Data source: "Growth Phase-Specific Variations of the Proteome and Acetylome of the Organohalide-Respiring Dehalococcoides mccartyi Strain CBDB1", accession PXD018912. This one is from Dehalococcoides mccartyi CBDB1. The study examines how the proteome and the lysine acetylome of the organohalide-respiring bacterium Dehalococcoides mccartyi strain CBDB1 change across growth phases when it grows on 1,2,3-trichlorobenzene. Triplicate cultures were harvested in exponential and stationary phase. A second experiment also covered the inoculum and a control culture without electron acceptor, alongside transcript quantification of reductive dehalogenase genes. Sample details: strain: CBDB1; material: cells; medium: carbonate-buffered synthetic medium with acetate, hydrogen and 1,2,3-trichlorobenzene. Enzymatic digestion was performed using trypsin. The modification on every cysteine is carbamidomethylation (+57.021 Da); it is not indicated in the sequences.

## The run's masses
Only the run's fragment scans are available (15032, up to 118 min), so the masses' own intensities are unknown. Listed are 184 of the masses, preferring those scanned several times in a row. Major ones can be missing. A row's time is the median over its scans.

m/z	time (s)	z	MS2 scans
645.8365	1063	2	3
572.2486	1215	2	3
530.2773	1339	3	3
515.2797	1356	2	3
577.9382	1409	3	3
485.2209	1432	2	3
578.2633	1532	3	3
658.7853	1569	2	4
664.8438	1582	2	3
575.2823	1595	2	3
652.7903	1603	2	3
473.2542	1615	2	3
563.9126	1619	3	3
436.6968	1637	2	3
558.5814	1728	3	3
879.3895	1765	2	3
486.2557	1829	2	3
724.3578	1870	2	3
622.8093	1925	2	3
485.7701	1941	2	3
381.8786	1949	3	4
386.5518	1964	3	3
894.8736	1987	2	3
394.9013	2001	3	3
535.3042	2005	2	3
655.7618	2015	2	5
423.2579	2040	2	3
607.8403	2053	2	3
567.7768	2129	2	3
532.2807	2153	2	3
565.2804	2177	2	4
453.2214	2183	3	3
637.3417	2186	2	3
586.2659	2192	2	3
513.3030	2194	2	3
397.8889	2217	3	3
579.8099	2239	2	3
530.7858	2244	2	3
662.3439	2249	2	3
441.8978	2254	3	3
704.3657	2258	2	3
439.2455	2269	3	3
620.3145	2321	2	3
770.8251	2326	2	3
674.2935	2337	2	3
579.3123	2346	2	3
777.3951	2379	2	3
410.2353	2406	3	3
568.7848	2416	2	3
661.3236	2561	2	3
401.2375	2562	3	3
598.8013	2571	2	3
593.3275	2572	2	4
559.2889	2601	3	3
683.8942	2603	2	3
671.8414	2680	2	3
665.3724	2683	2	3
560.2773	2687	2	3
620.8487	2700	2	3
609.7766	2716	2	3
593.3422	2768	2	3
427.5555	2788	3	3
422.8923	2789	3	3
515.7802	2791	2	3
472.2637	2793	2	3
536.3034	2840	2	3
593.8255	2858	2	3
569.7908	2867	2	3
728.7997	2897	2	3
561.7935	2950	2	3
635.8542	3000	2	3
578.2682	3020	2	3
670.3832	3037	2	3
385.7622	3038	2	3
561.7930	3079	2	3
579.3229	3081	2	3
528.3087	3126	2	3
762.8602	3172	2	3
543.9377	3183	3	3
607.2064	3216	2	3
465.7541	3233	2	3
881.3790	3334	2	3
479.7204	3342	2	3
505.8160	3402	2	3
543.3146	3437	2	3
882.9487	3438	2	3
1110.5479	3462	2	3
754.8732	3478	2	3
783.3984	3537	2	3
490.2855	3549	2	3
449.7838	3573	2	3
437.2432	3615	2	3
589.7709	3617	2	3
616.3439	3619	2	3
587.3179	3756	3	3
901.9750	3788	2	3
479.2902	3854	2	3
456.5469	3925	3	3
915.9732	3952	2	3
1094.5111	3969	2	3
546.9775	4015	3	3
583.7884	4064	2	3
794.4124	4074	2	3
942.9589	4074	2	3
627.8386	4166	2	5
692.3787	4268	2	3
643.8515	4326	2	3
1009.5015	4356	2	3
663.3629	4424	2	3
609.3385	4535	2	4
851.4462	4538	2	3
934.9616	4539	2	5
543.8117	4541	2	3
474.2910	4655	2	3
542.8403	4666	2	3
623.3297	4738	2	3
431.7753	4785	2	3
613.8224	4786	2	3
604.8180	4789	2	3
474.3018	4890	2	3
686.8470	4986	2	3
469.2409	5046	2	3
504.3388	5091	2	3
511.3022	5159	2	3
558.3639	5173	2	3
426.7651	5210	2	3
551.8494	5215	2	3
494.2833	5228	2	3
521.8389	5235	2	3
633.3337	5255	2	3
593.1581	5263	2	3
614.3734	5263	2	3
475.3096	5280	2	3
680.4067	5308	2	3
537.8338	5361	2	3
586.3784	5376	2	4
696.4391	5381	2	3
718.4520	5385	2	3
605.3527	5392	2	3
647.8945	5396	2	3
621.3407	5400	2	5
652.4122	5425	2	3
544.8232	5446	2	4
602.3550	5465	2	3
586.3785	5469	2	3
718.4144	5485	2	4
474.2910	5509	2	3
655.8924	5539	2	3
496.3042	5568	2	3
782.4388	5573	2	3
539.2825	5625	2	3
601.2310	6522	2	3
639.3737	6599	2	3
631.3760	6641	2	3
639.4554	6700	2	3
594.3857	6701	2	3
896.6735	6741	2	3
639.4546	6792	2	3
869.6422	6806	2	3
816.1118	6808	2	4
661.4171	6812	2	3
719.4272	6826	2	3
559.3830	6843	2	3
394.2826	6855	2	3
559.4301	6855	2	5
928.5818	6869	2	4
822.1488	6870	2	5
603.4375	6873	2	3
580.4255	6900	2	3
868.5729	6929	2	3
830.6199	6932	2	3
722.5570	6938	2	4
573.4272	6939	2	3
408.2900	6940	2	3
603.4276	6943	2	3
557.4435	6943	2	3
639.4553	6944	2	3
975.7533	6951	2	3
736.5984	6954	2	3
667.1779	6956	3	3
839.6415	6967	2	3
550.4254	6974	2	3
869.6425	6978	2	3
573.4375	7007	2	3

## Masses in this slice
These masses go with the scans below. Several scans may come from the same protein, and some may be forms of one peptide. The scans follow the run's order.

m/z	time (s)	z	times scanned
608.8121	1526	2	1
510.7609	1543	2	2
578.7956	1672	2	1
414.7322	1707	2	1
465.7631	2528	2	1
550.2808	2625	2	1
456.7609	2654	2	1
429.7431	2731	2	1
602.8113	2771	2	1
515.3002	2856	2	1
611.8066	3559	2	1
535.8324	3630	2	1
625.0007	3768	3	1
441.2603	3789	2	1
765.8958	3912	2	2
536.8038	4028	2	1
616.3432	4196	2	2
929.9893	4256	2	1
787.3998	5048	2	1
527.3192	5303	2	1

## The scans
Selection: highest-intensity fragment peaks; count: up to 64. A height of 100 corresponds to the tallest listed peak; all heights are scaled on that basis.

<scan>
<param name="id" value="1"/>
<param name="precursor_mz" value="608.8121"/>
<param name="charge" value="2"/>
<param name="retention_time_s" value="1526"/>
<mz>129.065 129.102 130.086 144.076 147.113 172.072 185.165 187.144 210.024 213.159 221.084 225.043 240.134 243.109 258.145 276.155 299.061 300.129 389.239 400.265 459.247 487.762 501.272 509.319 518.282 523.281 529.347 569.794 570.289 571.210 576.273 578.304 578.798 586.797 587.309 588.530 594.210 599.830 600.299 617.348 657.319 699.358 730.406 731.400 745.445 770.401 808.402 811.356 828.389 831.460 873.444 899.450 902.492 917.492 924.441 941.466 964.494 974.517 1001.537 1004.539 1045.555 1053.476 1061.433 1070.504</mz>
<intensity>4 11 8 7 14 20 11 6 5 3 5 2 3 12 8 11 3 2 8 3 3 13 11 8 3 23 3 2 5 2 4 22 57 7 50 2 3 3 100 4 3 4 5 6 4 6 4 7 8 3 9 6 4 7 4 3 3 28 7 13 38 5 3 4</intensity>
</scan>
Best hit: (carb)-QAGGDKVEIEK (highly likely)
Ions assigned: p-NH3++ 600.30, y10 1045.56, y9 974.52, y10++ 523.28, b1 172.07, y1 147.11, y9++ 487.76, b2 243.11, y2 276.16, y1-H2O 129.10, y2-H2O 258.15, y1-NH3 130.09, b8 828.39, y3 389.24, y8 917.49, b8-NH3 811.36, a1 144.08, b10-NH3 1053.48, y6 745.45, b10 1070.50, y5 617.35, internal AG 129.07, b9-NH3 924.44, y4 518.28, b9 941.47, y8++ 459.25, b3 300.13

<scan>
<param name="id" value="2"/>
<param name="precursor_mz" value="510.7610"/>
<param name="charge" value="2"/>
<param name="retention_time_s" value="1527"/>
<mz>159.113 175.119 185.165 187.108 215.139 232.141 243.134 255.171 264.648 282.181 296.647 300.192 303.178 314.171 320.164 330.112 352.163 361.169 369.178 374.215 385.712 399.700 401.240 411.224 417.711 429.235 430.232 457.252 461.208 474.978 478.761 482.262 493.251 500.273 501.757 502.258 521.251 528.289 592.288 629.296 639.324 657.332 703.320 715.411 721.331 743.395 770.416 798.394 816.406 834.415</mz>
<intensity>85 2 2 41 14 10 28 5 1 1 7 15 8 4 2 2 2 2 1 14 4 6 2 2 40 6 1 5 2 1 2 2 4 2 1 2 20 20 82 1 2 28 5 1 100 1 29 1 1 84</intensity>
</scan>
Best hit: SVIEAM(ox)AAGR (almost certain)
Ions assigned: y7 721.33, a2 159.11, y8 834.42, y6 592.29, b2 187.11, y8++ 417.71, y8-CH4SO 770.42, y7-CH4SO 657.33, internal IE 243.13, y5 521.25, y6-CH4SO 528.29, b3 300.19, y4 374.22, internal IE-CO 215.14, y2 232.14, y3 303.18, y6++ 296.65, b4 429.24, y5-CH4SO 457.25, y7-H2O 703.32, y8-CH4SO++ 385.71, internal IEA 314.17, y7++ 361.17, y1 175.12, b4-H2O 411.22, a4 401.24, internal IEAM(ox) 461.21, b5 500.27, y7-H2O++ 352.16, b5-H2O 482.26, p-CH4SO++ 478.76, b3-H2O 282.18, y8-H2O 816.41, y6-CH4SO++ 264.65, p-H2O++ 501.76, b6-H2O 629.30

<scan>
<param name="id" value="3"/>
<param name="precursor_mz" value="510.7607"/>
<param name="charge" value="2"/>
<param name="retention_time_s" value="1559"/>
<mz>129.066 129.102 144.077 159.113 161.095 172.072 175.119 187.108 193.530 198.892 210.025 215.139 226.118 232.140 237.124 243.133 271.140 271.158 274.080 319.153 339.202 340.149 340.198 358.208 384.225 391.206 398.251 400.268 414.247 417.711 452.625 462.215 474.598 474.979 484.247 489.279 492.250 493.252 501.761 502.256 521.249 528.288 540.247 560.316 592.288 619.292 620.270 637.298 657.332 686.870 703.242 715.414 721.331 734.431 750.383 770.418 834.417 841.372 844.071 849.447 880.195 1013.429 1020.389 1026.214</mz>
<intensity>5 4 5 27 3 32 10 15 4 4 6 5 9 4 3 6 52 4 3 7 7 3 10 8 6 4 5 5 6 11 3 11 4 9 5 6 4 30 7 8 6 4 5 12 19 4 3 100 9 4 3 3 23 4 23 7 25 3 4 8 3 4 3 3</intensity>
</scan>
The same precursor as scan 2. Recurring here: that scan's b2, y1, y2, y5, y6, y7, y8 and y8++.
Best hit: SVIEAM(ox)AAGR (almost certain)
Ions assigned: a2 159.11, y8 834.42, y7 721.33, y6 592.29, b2 187.11, y8++ 417.71, y1 175.12, y7-CH4SO 657.33, p-H2O++ 501.76, y8-CH4SO 770.42, y5 521.25, y2 232.14, y6-CH4SO 528.29

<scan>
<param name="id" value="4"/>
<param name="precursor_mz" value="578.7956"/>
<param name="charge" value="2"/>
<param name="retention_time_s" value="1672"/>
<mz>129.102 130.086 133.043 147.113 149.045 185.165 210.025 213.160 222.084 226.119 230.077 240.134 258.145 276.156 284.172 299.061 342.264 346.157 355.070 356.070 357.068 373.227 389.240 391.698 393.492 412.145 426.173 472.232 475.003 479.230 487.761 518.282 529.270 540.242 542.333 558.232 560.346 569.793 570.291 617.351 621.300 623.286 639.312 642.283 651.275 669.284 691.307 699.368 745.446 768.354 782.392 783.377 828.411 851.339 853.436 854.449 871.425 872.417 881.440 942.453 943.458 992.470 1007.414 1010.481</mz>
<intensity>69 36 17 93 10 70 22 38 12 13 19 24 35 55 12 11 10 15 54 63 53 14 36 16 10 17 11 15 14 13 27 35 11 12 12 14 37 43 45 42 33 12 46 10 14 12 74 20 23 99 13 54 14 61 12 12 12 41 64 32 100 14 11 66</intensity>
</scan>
Relative to scan 1, the neutral mass is about 60.03 Da lighter. The peaks in common include scan 1's y1, y2, y3, y4, y5, y6 and y9++. Shifted by that mass: that scan's b8 to 768.35, b9 to 881.44, b10 to 1010.48.
Best hit: (pyro)-QAGGDKVEIEK (almost certain)
Ions assigned: b8 768.35, y1 147.11, y1-H2O 129.10, b10 1010.48, b9 881.44, y2 276.16, b7 639.31, p-H2O++ isotope 570.29, p-H2O++ 569.79, y5 617.35, y3 389.24, y1-NH3 130.09, y2-H2O 258.15, y4 518.28, b7-H2O 621.30, y9++ 487.76, y6 745.45, internal GGD 230.08, b5 412.15, b10-H2O 992.47, y6++ 373.23, b6 540.24, a9 853.44

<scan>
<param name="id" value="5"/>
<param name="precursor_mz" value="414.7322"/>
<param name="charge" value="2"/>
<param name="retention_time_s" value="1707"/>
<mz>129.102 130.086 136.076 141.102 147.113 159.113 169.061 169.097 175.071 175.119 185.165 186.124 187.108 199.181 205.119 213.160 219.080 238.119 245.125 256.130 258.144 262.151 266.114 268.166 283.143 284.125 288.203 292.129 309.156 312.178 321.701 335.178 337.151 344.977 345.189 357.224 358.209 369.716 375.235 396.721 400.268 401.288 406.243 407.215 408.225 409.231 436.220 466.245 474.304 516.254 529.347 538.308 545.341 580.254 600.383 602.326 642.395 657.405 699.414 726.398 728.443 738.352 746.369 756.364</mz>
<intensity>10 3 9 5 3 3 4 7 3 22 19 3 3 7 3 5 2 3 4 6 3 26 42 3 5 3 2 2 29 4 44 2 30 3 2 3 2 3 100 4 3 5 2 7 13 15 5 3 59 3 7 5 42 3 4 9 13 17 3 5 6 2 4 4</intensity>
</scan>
Best hit: EGPAVLSR (almost certain)
Ions assigned: y3 375.24, y4 474.30, y6++ 321.70, b3-H2O 266.11, y5 545.34, b4-H2O 337.15, y2 262.15, y1 175.12, internal VL-CO 185.17, y6 642.40, internal PA 169.10, a3 256.13, internal PA-CO 141.10, b5-H2O 436.22, internal VL 213.16, y2-NH3 245.13, b2-H2O 169.06, internal PAV 268.17, y7 699.41, y3-H2O 357.22, b3 284.13, y3-NH3 358.21

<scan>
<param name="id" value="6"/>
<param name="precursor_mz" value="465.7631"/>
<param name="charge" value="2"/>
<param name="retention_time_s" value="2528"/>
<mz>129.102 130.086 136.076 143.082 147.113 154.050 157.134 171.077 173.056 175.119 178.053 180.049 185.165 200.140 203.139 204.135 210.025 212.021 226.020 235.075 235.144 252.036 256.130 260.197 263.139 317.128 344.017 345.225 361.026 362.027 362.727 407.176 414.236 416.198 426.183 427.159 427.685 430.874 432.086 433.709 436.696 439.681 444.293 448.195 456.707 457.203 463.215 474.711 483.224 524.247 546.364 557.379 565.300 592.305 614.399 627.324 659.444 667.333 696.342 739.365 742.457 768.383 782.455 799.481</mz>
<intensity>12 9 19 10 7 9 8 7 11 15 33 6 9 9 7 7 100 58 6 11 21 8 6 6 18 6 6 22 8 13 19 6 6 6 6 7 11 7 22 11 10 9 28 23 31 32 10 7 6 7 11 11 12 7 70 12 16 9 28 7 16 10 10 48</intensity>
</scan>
Best hit: MGQGLVAVR (almost certain)
Ions assigned: y6 614.40, y8 799.48, y4 444.29, y3 345.23, y7 742.46, y1 175.12, y5 557.38, y8-NH3 782.46, b3 317.13

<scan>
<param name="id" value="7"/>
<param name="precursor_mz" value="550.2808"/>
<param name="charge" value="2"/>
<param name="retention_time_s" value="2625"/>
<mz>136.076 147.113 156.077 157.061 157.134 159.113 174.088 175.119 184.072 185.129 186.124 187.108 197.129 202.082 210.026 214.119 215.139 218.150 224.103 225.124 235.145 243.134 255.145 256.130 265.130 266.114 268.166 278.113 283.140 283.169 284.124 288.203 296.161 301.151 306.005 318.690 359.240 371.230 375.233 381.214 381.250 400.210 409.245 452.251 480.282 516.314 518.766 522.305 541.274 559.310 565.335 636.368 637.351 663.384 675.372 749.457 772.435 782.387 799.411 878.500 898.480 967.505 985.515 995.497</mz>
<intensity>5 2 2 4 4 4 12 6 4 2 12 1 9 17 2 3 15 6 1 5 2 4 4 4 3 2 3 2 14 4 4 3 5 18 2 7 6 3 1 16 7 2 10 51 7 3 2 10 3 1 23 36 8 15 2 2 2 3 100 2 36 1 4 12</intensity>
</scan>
Best hit: NSVYNYAIR (almost certain)
Ions assigned: y6 799.41, y7 898.48, b3 301.15, b2 202.08, b3-H2O 283.14, a2 174.09, y4 522.31, y3 359.24, y1 175.12, immonium Y 136.08, internal AI-CO 157.13, b3-NH3 284.12, y8 985.52, b2-H2O 184.07, internal SV-CO 159.11, p-H2O++ 541.27, y2 288.20, y6-NH3 782.39, y6++ 400.21, internal YN 278.11, internal AI 185.13, internal SV 187.11, y8-H2O 967.51

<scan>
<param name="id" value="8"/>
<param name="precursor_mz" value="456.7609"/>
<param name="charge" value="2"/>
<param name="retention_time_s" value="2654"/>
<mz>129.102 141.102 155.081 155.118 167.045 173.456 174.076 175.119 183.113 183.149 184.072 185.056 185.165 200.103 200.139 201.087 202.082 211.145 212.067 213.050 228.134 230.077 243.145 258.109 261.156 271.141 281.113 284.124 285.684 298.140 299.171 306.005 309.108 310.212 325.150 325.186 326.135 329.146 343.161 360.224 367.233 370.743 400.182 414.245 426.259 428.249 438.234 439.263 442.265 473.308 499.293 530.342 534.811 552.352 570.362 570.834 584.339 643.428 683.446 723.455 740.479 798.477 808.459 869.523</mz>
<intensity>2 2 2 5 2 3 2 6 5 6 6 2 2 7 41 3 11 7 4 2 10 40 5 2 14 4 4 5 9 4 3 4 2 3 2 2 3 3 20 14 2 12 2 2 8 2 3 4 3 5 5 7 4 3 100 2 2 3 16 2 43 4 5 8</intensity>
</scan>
Best hit: NDIPLVGGK (almost certain)
Ions assigned: y6 570.36, b2 230.08, b3 343.16, y7 683.45, y4 360.22, y3 261.16, a2 202.08, y6++ 285.68, internal IP 211.15, internal IP-CO 183.15, y5 473.31, y3-H2O 243.15, y8 798.48, b2-H2O 212.07, internal PLV 310.21, b3-NH3 326.14, b3-H2O 325.15, internal PLVG 367.23, b2-NH3 213.05, y1-H2O 129.10
Probable second peptide in the scan: NIAAGAEPINLKR (3+), giving y1 175.12, b2 228.13, b3 299.17, y4 530.34, y5 643.43, y6 740.48, y7 869.52

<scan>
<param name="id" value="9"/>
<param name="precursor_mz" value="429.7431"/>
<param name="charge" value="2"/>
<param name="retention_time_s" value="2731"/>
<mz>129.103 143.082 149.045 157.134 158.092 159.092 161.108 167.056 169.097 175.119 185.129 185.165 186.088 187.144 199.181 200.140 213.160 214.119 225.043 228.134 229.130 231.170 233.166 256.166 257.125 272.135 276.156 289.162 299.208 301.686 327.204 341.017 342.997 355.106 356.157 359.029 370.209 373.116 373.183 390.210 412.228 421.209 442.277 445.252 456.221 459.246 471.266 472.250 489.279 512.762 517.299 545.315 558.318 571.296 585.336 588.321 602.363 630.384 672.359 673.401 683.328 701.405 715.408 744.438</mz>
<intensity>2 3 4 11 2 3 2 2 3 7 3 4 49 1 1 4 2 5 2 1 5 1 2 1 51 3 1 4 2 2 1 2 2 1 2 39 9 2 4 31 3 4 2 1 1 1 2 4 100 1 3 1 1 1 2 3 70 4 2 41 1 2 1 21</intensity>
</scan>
Best hit: (carb)-AAAIVTNR (highly likely)
Ions assigned: y4 489.28, y5 602.36, b3 257.13, b2 186.09, y6 673.40, y3 390.21, y7 744.44, internal AI-CO 157.13, b4 370.21, y1 175.12, a3 229.13, y2 289.16, y3-NH3 373.18, y4-NH3 472.25, internal IV-CO 185.17, internal AI 185.13, y2-NH3 272.14, internal AA 143.08, y5++ 301.69, y4-H2O 471.27, y5-NH3 585.34, internal IV 213.16, a2 158.09, internal AAI 256.17

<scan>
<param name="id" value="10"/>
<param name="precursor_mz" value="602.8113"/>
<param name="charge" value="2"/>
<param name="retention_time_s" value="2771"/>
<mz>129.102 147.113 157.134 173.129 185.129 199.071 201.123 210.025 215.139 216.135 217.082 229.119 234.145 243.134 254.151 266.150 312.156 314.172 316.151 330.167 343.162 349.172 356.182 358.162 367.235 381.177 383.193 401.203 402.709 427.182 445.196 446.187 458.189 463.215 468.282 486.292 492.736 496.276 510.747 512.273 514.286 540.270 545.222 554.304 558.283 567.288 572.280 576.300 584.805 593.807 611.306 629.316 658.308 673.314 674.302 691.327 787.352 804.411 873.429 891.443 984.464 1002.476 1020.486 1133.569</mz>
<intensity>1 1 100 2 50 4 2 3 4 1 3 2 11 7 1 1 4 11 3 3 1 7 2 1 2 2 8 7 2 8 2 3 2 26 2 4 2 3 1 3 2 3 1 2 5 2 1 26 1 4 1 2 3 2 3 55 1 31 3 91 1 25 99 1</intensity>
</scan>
Best hit: ALESLDINDSK (highly likely)
Ions assigned: a2 157.13, y9 1020.49, y8 891.44, y6 691.33, b2 185.13, y7 804.41, y4 463.22, y5 576.30, y9-H2O 1002.48, b3 314.17, y2 234.15, b4-H2O 383.19, b4 401.20, y3 349.17, internal LE 243.13, internal LES-H2O 312.16, internal ES-H2O 199.07, p-H2O++ 593.81, internal LE-CO 215.14, a5 486.29, internal ES 217.08, y8-H2O 873.43, b5-H2O 496.28, y6-NH3 674.30, internal SLD 316.15, internal LES 330.17, y4-NH3 446.19, internal ESLD 445.20, y10++ 567.29, y7++ 402.71, internal DIND 458.19, internal LD 229.12, internal SL 201.12, internal SL-CO 173.13, b5 514.29, y6-H2O 673.31, b6 629.32, y10 1133.57, internal DIN 343.16, y9++ 510.75, y1 147.11, y1-H2O 129.10, b6-H2O 611.31, y2-H2O 216.14

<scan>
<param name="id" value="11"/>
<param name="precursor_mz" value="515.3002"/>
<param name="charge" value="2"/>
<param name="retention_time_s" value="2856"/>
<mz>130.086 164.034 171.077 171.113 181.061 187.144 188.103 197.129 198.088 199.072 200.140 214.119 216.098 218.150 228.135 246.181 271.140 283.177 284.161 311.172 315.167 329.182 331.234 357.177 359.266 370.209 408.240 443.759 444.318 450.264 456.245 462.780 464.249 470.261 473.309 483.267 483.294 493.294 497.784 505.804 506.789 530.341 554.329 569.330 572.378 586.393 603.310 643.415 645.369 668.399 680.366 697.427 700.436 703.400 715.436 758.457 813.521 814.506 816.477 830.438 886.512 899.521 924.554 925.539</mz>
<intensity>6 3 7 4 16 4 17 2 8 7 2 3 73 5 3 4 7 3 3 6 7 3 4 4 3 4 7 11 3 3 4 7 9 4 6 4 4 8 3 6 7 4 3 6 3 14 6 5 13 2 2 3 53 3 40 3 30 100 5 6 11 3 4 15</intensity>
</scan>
Best hit: SQVELNLVK (almost certain)
Ions assigned: y7 814.51, b2 216.10, y6 715.44, a2 188.10, y8-NH3 925.54, y5 586.39, b2-H2O 198.09, p-NH3++ 506.79, b2-NH3 199.07, b3 315.17, y8-H2O++ 462.78, y4 473.31, y1-NH3 130.09, y8-H2O 924.55, internal QVE 357.18, y2 246.18, internal VELN 456.25, internal QVEL 470.26, y3 359.27, internal QV 228.14, y6-H2O 697.43, internal QV-CO 200.14
Probable second peptide in the scan: NTLGAQILAK (2+), giving y2 218.15, b3 329.18, y3 331.23, y4 444.32, y5 572.38, y6 643.42, y7 700.44, y8 813.52

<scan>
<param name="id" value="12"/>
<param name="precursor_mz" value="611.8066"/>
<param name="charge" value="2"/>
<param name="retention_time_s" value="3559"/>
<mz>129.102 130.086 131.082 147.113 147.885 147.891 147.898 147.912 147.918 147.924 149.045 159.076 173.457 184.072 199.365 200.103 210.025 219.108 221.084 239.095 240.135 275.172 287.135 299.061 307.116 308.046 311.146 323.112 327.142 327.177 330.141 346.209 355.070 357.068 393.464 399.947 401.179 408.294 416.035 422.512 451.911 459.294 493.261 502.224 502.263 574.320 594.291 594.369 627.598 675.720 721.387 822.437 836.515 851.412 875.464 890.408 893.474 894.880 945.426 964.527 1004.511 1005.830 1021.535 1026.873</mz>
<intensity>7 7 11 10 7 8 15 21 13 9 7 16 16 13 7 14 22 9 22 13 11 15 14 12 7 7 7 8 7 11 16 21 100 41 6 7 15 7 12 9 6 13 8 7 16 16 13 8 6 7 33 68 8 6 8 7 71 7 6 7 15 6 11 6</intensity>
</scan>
Best hit: no confident match

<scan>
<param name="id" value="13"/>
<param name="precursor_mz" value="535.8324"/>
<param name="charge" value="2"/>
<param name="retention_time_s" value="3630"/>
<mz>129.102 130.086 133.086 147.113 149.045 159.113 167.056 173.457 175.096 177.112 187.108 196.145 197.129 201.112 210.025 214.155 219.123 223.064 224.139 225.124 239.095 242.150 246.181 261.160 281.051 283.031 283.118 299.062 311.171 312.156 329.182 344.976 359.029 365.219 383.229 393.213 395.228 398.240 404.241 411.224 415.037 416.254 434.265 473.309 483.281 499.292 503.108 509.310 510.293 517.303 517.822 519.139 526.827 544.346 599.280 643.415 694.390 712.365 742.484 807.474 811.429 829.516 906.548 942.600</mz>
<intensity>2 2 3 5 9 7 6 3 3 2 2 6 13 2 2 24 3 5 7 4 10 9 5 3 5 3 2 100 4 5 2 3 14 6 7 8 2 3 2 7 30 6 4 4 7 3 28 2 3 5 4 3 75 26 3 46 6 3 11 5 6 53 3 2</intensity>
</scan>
Best hit: QLSVVANIVK (almost certain)
Ions assigned: p-H2O++ 526.83, y8 829.52, y6 643.42, y5 544.35, a2 214.16, y7 742.48, b2 242.15, b4-NH3 411.22, b2-H2O 224.14, internal SV-CO 159.11, b7-H2O 694.39, b8-H2O 807.47, y2 246.18, y1 147.11, b3-NH3 312.16, y4 473.31, b2-NH3 225.12, b3-H2O 311.17, internal VANI 398.24, b5-NH3 510.29, b9-H2O 906.55, b5-H2O 509.31, y9 942.60, y1-NH3 130.09, b3 329.18, internal SV 187.11, y1-H2O 129.10

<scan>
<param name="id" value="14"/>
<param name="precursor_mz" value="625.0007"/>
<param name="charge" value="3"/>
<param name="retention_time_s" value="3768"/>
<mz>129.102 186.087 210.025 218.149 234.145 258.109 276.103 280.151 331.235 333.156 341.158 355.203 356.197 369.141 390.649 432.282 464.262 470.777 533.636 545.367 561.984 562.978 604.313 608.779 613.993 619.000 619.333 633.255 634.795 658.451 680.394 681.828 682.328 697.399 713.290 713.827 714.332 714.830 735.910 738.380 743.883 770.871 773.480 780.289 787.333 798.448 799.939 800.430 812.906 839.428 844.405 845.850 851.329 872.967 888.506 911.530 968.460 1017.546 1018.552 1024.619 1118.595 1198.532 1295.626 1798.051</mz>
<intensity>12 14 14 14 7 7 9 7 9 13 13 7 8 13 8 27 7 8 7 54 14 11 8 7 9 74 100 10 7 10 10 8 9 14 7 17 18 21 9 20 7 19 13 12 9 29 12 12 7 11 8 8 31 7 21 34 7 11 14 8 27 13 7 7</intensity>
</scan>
Best hit: QEQQKITEDDIITLAK (almost certain)
Ions assigned: p-NH3+++ 619.33, p-H2O+++ 619.00, y5 545.37, y10 1118.60, y4 432.28, y8 888.51, b6-NH3 738.38, y2 218.15, y9 isotope 1018.55, b10-NH3 1198.53, y7 773.48, b3-NH3 369.14, y14-NH3++ 799.94, y1-H2O 129.10, y9 1017.55, b7-NH3 839.43, y6 658.45, y12++ 680.39, y13-NH3++ 735.91, y3 331.24, b2 258.11, y15++ 872.97

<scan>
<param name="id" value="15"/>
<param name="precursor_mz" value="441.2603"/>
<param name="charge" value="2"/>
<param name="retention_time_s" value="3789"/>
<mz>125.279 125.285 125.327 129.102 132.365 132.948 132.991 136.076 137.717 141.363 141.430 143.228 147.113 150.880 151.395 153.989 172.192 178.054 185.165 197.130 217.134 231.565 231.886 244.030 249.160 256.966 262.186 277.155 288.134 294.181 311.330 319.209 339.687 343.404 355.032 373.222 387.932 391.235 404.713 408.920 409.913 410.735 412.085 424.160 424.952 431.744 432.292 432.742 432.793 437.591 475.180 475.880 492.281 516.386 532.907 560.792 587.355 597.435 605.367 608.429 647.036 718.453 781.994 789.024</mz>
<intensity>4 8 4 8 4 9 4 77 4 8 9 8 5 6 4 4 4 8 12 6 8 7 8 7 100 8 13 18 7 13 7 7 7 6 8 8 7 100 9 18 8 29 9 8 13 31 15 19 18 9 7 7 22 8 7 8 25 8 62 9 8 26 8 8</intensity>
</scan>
Best hit: YILTPFK (almost certain)
Ions assigned: y3 391.24, a2 249.16, immonium Y 136.08, y5 605.37, y6 718.45, y5-H2O 587.36, y4 492.28, p-NH3++ 432.74, b2 277.16, y2 294.18, y1-H2O 129.10, y3-H2O 373.22, y1 147.11

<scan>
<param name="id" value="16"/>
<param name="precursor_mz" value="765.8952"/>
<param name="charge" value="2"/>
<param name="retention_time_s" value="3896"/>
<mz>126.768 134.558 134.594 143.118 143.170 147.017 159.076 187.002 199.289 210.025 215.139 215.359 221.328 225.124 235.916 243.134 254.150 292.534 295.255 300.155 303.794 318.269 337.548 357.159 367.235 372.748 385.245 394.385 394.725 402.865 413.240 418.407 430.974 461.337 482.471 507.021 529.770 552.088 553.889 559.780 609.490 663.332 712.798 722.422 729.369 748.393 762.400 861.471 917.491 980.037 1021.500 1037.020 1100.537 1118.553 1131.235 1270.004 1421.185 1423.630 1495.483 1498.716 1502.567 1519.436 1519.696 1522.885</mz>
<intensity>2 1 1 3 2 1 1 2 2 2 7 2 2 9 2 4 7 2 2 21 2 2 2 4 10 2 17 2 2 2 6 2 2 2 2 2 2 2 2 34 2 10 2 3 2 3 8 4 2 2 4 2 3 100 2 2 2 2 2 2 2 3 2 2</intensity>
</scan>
Best hit: ELGIPCVVGTGEATK (almost certain)
Ions assigned: y11 1118.55, y11++ 559.78, b3 300.16, a4 385.25, y7 663.33, b2-H2O 225.12, y8 762.40, a2 215.14, b4 413.24, y10 1021.50, y9 861.47, internal PCV 357.16, b2 243.13, y11-H2O 1100.54, internal GT 159.08

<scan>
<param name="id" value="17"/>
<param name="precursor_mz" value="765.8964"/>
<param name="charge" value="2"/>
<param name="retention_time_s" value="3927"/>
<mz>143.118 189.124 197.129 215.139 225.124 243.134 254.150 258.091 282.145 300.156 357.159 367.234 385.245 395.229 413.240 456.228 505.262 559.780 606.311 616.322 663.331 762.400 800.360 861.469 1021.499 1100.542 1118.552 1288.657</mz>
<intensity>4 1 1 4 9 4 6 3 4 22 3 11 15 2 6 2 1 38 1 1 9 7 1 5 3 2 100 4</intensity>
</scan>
Same precursor as scan 16. Recurring here: scan 16's b3, b4, y7, y8, y9, y10, y11 and y11++.
Best hit: ELGIPCVVGTGEATK (almost certain)
Ions assigned: y11 1118.55, y11++ 559.78, b3 300.16, a4 385.25, b2-H2O 225.12, y7 663.33, y8 762.40, b4 413.24, y9 861.47, b3-H2O 282.15, a2 215.14, b2 243.13, y13 1288.66, y10 1021.50, internal PC 258.09, internal PCV 357.16, internal PCVV 456.23, y11-H2O 1100.54, b4-H2O 395.23, y12++ 616.32, y6 606.31, y5 505.26

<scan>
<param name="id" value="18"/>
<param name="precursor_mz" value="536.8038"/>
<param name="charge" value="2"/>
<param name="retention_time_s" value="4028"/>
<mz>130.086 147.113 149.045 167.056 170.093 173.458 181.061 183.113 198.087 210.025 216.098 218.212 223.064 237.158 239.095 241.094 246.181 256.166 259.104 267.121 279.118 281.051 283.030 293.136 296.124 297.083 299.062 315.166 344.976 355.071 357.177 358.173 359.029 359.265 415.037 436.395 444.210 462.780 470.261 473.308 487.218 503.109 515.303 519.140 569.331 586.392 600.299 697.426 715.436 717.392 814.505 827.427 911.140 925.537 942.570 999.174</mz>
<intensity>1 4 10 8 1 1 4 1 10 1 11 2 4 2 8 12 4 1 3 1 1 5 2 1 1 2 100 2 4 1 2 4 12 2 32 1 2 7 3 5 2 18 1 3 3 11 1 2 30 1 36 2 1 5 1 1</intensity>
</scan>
Compared with scan 11, this peptide measures about 43.01 Da heavier. The peaks in common include that scan's y2, y3, y4, y5, y6 and y7. Shifted by that mass: scan 11's b2 to 259.10, b3 to 358.17.
Best hit: (carb)-SQVELNLVK (highly likely)
Ions assigned: y7 814.51, y6 715.44, b2-H2O 241.09, y5 586.39, y8-H2O++ 462.78, y4 473.31, y8-NH3 925.54, y2 246.18, b3 358.17, y1 147.11, internal QVEL 470.26, b2 259.10, y6-H2O 697.43, y4++ 237.16, b4 487.22, internal QVE 357.18, y3 359.27, b7 827.43, y1-NH3 130.09, b5 600.30, y8 942.57

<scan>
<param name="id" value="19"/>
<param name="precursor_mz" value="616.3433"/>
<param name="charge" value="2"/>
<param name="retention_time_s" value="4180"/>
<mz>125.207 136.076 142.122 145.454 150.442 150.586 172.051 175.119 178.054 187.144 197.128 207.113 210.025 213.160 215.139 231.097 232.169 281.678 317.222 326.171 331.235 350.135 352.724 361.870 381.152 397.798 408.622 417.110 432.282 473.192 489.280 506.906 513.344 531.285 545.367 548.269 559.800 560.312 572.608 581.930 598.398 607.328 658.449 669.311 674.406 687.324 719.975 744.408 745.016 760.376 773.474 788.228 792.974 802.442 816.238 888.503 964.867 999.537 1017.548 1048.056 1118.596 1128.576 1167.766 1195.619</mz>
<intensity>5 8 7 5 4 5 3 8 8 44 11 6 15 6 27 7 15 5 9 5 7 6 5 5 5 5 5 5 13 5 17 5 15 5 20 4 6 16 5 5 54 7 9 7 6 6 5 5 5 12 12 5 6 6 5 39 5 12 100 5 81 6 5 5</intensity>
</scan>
Compared with scan 14, this peptide measures about 641.31 Da lighter. The peaks in common include scan 14's y3, y4, y5, y6, y7, y8, y9 and y10.
Best hit: ITEDDIITLAK (almost certain)
Ions assigned: y9 1017.55, y10 1118.60, a2 187.14, y8 888.50, b2 215.14, y5 545.37, y4 432.28, y7 773.47, y9-H2O 999.54, b2-H2O 197.13, y6 658.45, y3 331.24, internal TE 231.10, b6-H2O 669.31, y10++ 559.80, b6 687.32, b3-H2O 326.17, internal EDDI 473.19

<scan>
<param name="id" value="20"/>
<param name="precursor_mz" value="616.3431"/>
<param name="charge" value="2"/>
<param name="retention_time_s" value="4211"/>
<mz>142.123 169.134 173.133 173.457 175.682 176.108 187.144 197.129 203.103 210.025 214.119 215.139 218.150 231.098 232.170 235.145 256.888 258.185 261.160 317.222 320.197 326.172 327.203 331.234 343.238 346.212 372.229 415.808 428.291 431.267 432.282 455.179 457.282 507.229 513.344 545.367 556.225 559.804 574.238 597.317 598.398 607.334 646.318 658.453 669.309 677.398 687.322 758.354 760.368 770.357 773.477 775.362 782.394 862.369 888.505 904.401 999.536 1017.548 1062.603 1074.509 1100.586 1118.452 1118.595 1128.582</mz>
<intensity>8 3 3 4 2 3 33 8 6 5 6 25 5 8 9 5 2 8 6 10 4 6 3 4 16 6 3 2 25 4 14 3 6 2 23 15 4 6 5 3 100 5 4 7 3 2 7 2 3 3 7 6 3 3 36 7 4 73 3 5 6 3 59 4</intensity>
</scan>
The same precursor as scan 19. The peaks in common include that scan's y4, y5, y6, y7, y8, y9, y10 and y10++.
Best hit: ITEDDIITLAK (almost certain)
Ions assigned: y9 1017.55, y10 1118.60, y8 888.51, a2 187.14, b2 215.14, y5 545.37, y4 432.28, internal TE 231.10, b2-H2O 197.13, b6 687.32, y6 658.45, y7 773.48, internal TE-CO 203.10, y10-H2O 1100.59, b3-H2O 326.17, y10++ 559.80, y2 218.15, p-H2O++ 607.33, b5 574.24, y3 331.23, y9-H2O 999.54, b5-H2O 556.23, b6-H2O 669.31, b7-H2O 782.39

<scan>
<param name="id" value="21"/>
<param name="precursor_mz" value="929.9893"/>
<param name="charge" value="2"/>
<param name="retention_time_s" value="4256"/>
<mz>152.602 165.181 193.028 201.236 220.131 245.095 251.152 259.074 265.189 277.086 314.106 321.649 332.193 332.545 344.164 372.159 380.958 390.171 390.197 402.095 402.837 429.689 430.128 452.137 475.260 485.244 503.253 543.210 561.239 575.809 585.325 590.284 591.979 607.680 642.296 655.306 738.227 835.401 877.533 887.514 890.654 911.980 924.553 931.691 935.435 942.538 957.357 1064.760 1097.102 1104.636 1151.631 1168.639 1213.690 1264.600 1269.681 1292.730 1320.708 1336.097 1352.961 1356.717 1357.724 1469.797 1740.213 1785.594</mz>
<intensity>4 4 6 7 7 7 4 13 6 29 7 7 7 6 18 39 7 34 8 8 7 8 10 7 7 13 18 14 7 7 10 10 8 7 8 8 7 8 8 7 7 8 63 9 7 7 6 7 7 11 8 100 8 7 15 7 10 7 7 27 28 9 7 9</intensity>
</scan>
Best hit: EM(ox)ILSTPM(ox)PPGLATQIK (highly likely)
Ions assigned: y11 1168.64, y9 924.55, b3-H2O 372.16, b3 390.17, b2 277.09, y13 isotope 1357.72, y13 1356.72, b4 503.25, y12 1269.68, b2-H2O 259.07, b4-H2O 485.24, y11-CH4SO 1104.64, b5 590.28, y14 1469.80, y11-NH3 1151.63, a4 475.26, y11-H2O++ 575.81, internal PM(ox) 245.10, b8 935.44

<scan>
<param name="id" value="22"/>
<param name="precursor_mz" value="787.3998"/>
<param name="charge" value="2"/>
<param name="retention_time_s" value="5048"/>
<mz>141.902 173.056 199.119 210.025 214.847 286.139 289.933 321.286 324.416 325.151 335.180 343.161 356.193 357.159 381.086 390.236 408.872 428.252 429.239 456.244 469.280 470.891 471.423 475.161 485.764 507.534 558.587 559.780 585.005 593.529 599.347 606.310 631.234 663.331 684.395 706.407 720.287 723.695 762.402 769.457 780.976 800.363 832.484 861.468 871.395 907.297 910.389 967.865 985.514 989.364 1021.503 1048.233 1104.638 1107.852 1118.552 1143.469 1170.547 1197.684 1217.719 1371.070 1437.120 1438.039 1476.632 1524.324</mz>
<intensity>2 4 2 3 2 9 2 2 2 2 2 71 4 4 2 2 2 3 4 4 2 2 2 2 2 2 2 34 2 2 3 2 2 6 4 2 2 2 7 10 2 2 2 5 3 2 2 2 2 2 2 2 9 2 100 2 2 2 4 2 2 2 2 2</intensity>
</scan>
Against scan 17, the neutral mass is about 43.01 Da heavier. The peaks in common include scan 17's y6, y7, y8, y9, y10, y11 and y11++. Shifted by that mass: that scan's b2 to 286.14, b3 to 343.16, b4 to 456.24.
Best hit: (carb)-ELGIPCVVGTGEATK (highly likely)
Ions assigned: y11 1118.55, b3 343.16, y11++ 559.78, b2 286.14, y8 762.40, y7 663.33, y9 861.47, b1 173.06, internal PCV 357.16, b4 456.24, a4 428.25, y10 1021.50, y6 606.31, b3-H2O 325.15

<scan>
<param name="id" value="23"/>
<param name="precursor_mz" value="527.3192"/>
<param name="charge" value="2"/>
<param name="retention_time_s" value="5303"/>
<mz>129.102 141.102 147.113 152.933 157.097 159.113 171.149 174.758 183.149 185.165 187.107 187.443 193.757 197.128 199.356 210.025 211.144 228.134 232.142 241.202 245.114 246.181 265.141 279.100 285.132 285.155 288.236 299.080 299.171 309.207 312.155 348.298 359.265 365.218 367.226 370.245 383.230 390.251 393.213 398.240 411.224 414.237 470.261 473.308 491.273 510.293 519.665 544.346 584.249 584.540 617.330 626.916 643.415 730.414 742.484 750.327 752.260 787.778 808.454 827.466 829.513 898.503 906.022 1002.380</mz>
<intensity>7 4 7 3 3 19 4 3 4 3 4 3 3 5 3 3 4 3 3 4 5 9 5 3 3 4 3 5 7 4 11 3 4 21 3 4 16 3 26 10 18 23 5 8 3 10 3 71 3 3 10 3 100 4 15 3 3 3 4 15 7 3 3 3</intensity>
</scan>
Compared with scan 13, this peptide measures about 17.03 Da lighter. Shared peaks include that scan's y1, y2, y4, y5, y6, y7 and y8. Moved by the same mass: scan 13's b3 to 312.16.
Best hit: (pyro)-QLSVVANIVK (almost certain)
Ions assigned: y6 643.42, y5 544.35, b4-H2O 393.21, internal SV-CO 159.11, b4 411.22, a4 383.23, y7 742.48, b3 312.16, internal VANI 398.24, b5 510.29, y2 246.18, y4 473.31, internal ANI 299.17, y1-H2O 129.10, y8 829.51, y1 147.11, a2 197.13, y3 359.27, internal SV 187.11, b8 808.45, internal VAN 285.16, internal NI 228.13

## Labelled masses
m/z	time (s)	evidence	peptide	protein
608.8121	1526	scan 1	(carb)-QAGGDKVEIEK	cbdbA143
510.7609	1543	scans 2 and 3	SVIEAM(ox)AAGR	cbdbA143
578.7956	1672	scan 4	(pyro)-QAGGDKVEIEK	cbdbA143
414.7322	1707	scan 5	EGPAVLSR	ppsA
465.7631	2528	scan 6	MGQGLVAVR	ppsA
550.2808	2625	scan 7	NSVYNYAIR	cbdbA143
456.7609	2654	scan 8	NDIPLVGGK	ppsA
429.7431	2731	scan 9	(carb)-AAAIVTNR	ppsA
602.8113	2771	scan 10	ALESLDINDSK	ppsA
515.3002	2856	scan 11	SQVELNLVK	cbdbA143
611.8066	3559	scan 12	unlabelled	-
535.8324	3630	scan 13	QLSVVANIVK	ppsA
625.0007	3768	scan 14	QEQQKITEDDIITLAK	ppsA
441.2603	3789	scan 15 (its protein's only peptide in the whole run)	YILTPFK	gerN (rests on one peptide)
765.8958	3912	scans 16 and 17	ELGIPCVVGTGEATK	ppsA
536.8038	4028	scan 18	(carb)-SQVELNLVK	cbdbA143
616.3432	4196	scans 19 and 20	ITEDDIITLAK	ppsA
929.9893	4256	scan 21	EM(ox)ILSTPM(ox)PPGLATQIK	ppsA
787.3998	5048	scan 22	(carb)-ELGIPCVVGTGEATK	ppsA
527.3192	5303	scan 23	(pyro)-QLSVVANIVK	ppsA

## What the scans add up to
- Scans 1, 2, 3, 4, 7, 11 and 18: 4 peptides of Pyridine nucleotide-disulphide oxidoreductase family protein (cbdbA143, A0A916KLI9). These scans cover residues 433-442, 481-500 and 572-580 of its 600 residues.
- Scans 5, 6, 8, 9, 10, 13, 14, 16, 17, 19, 20, 21, 22 and 23: 10 peptides of Phosphoenolpyruvate synthase (ppsA, A0A916KM13). These scans cover residues 17-25, 66-103, 109-117, 234-241, 278-293, 392-399 and 412-426 of its 758 residues.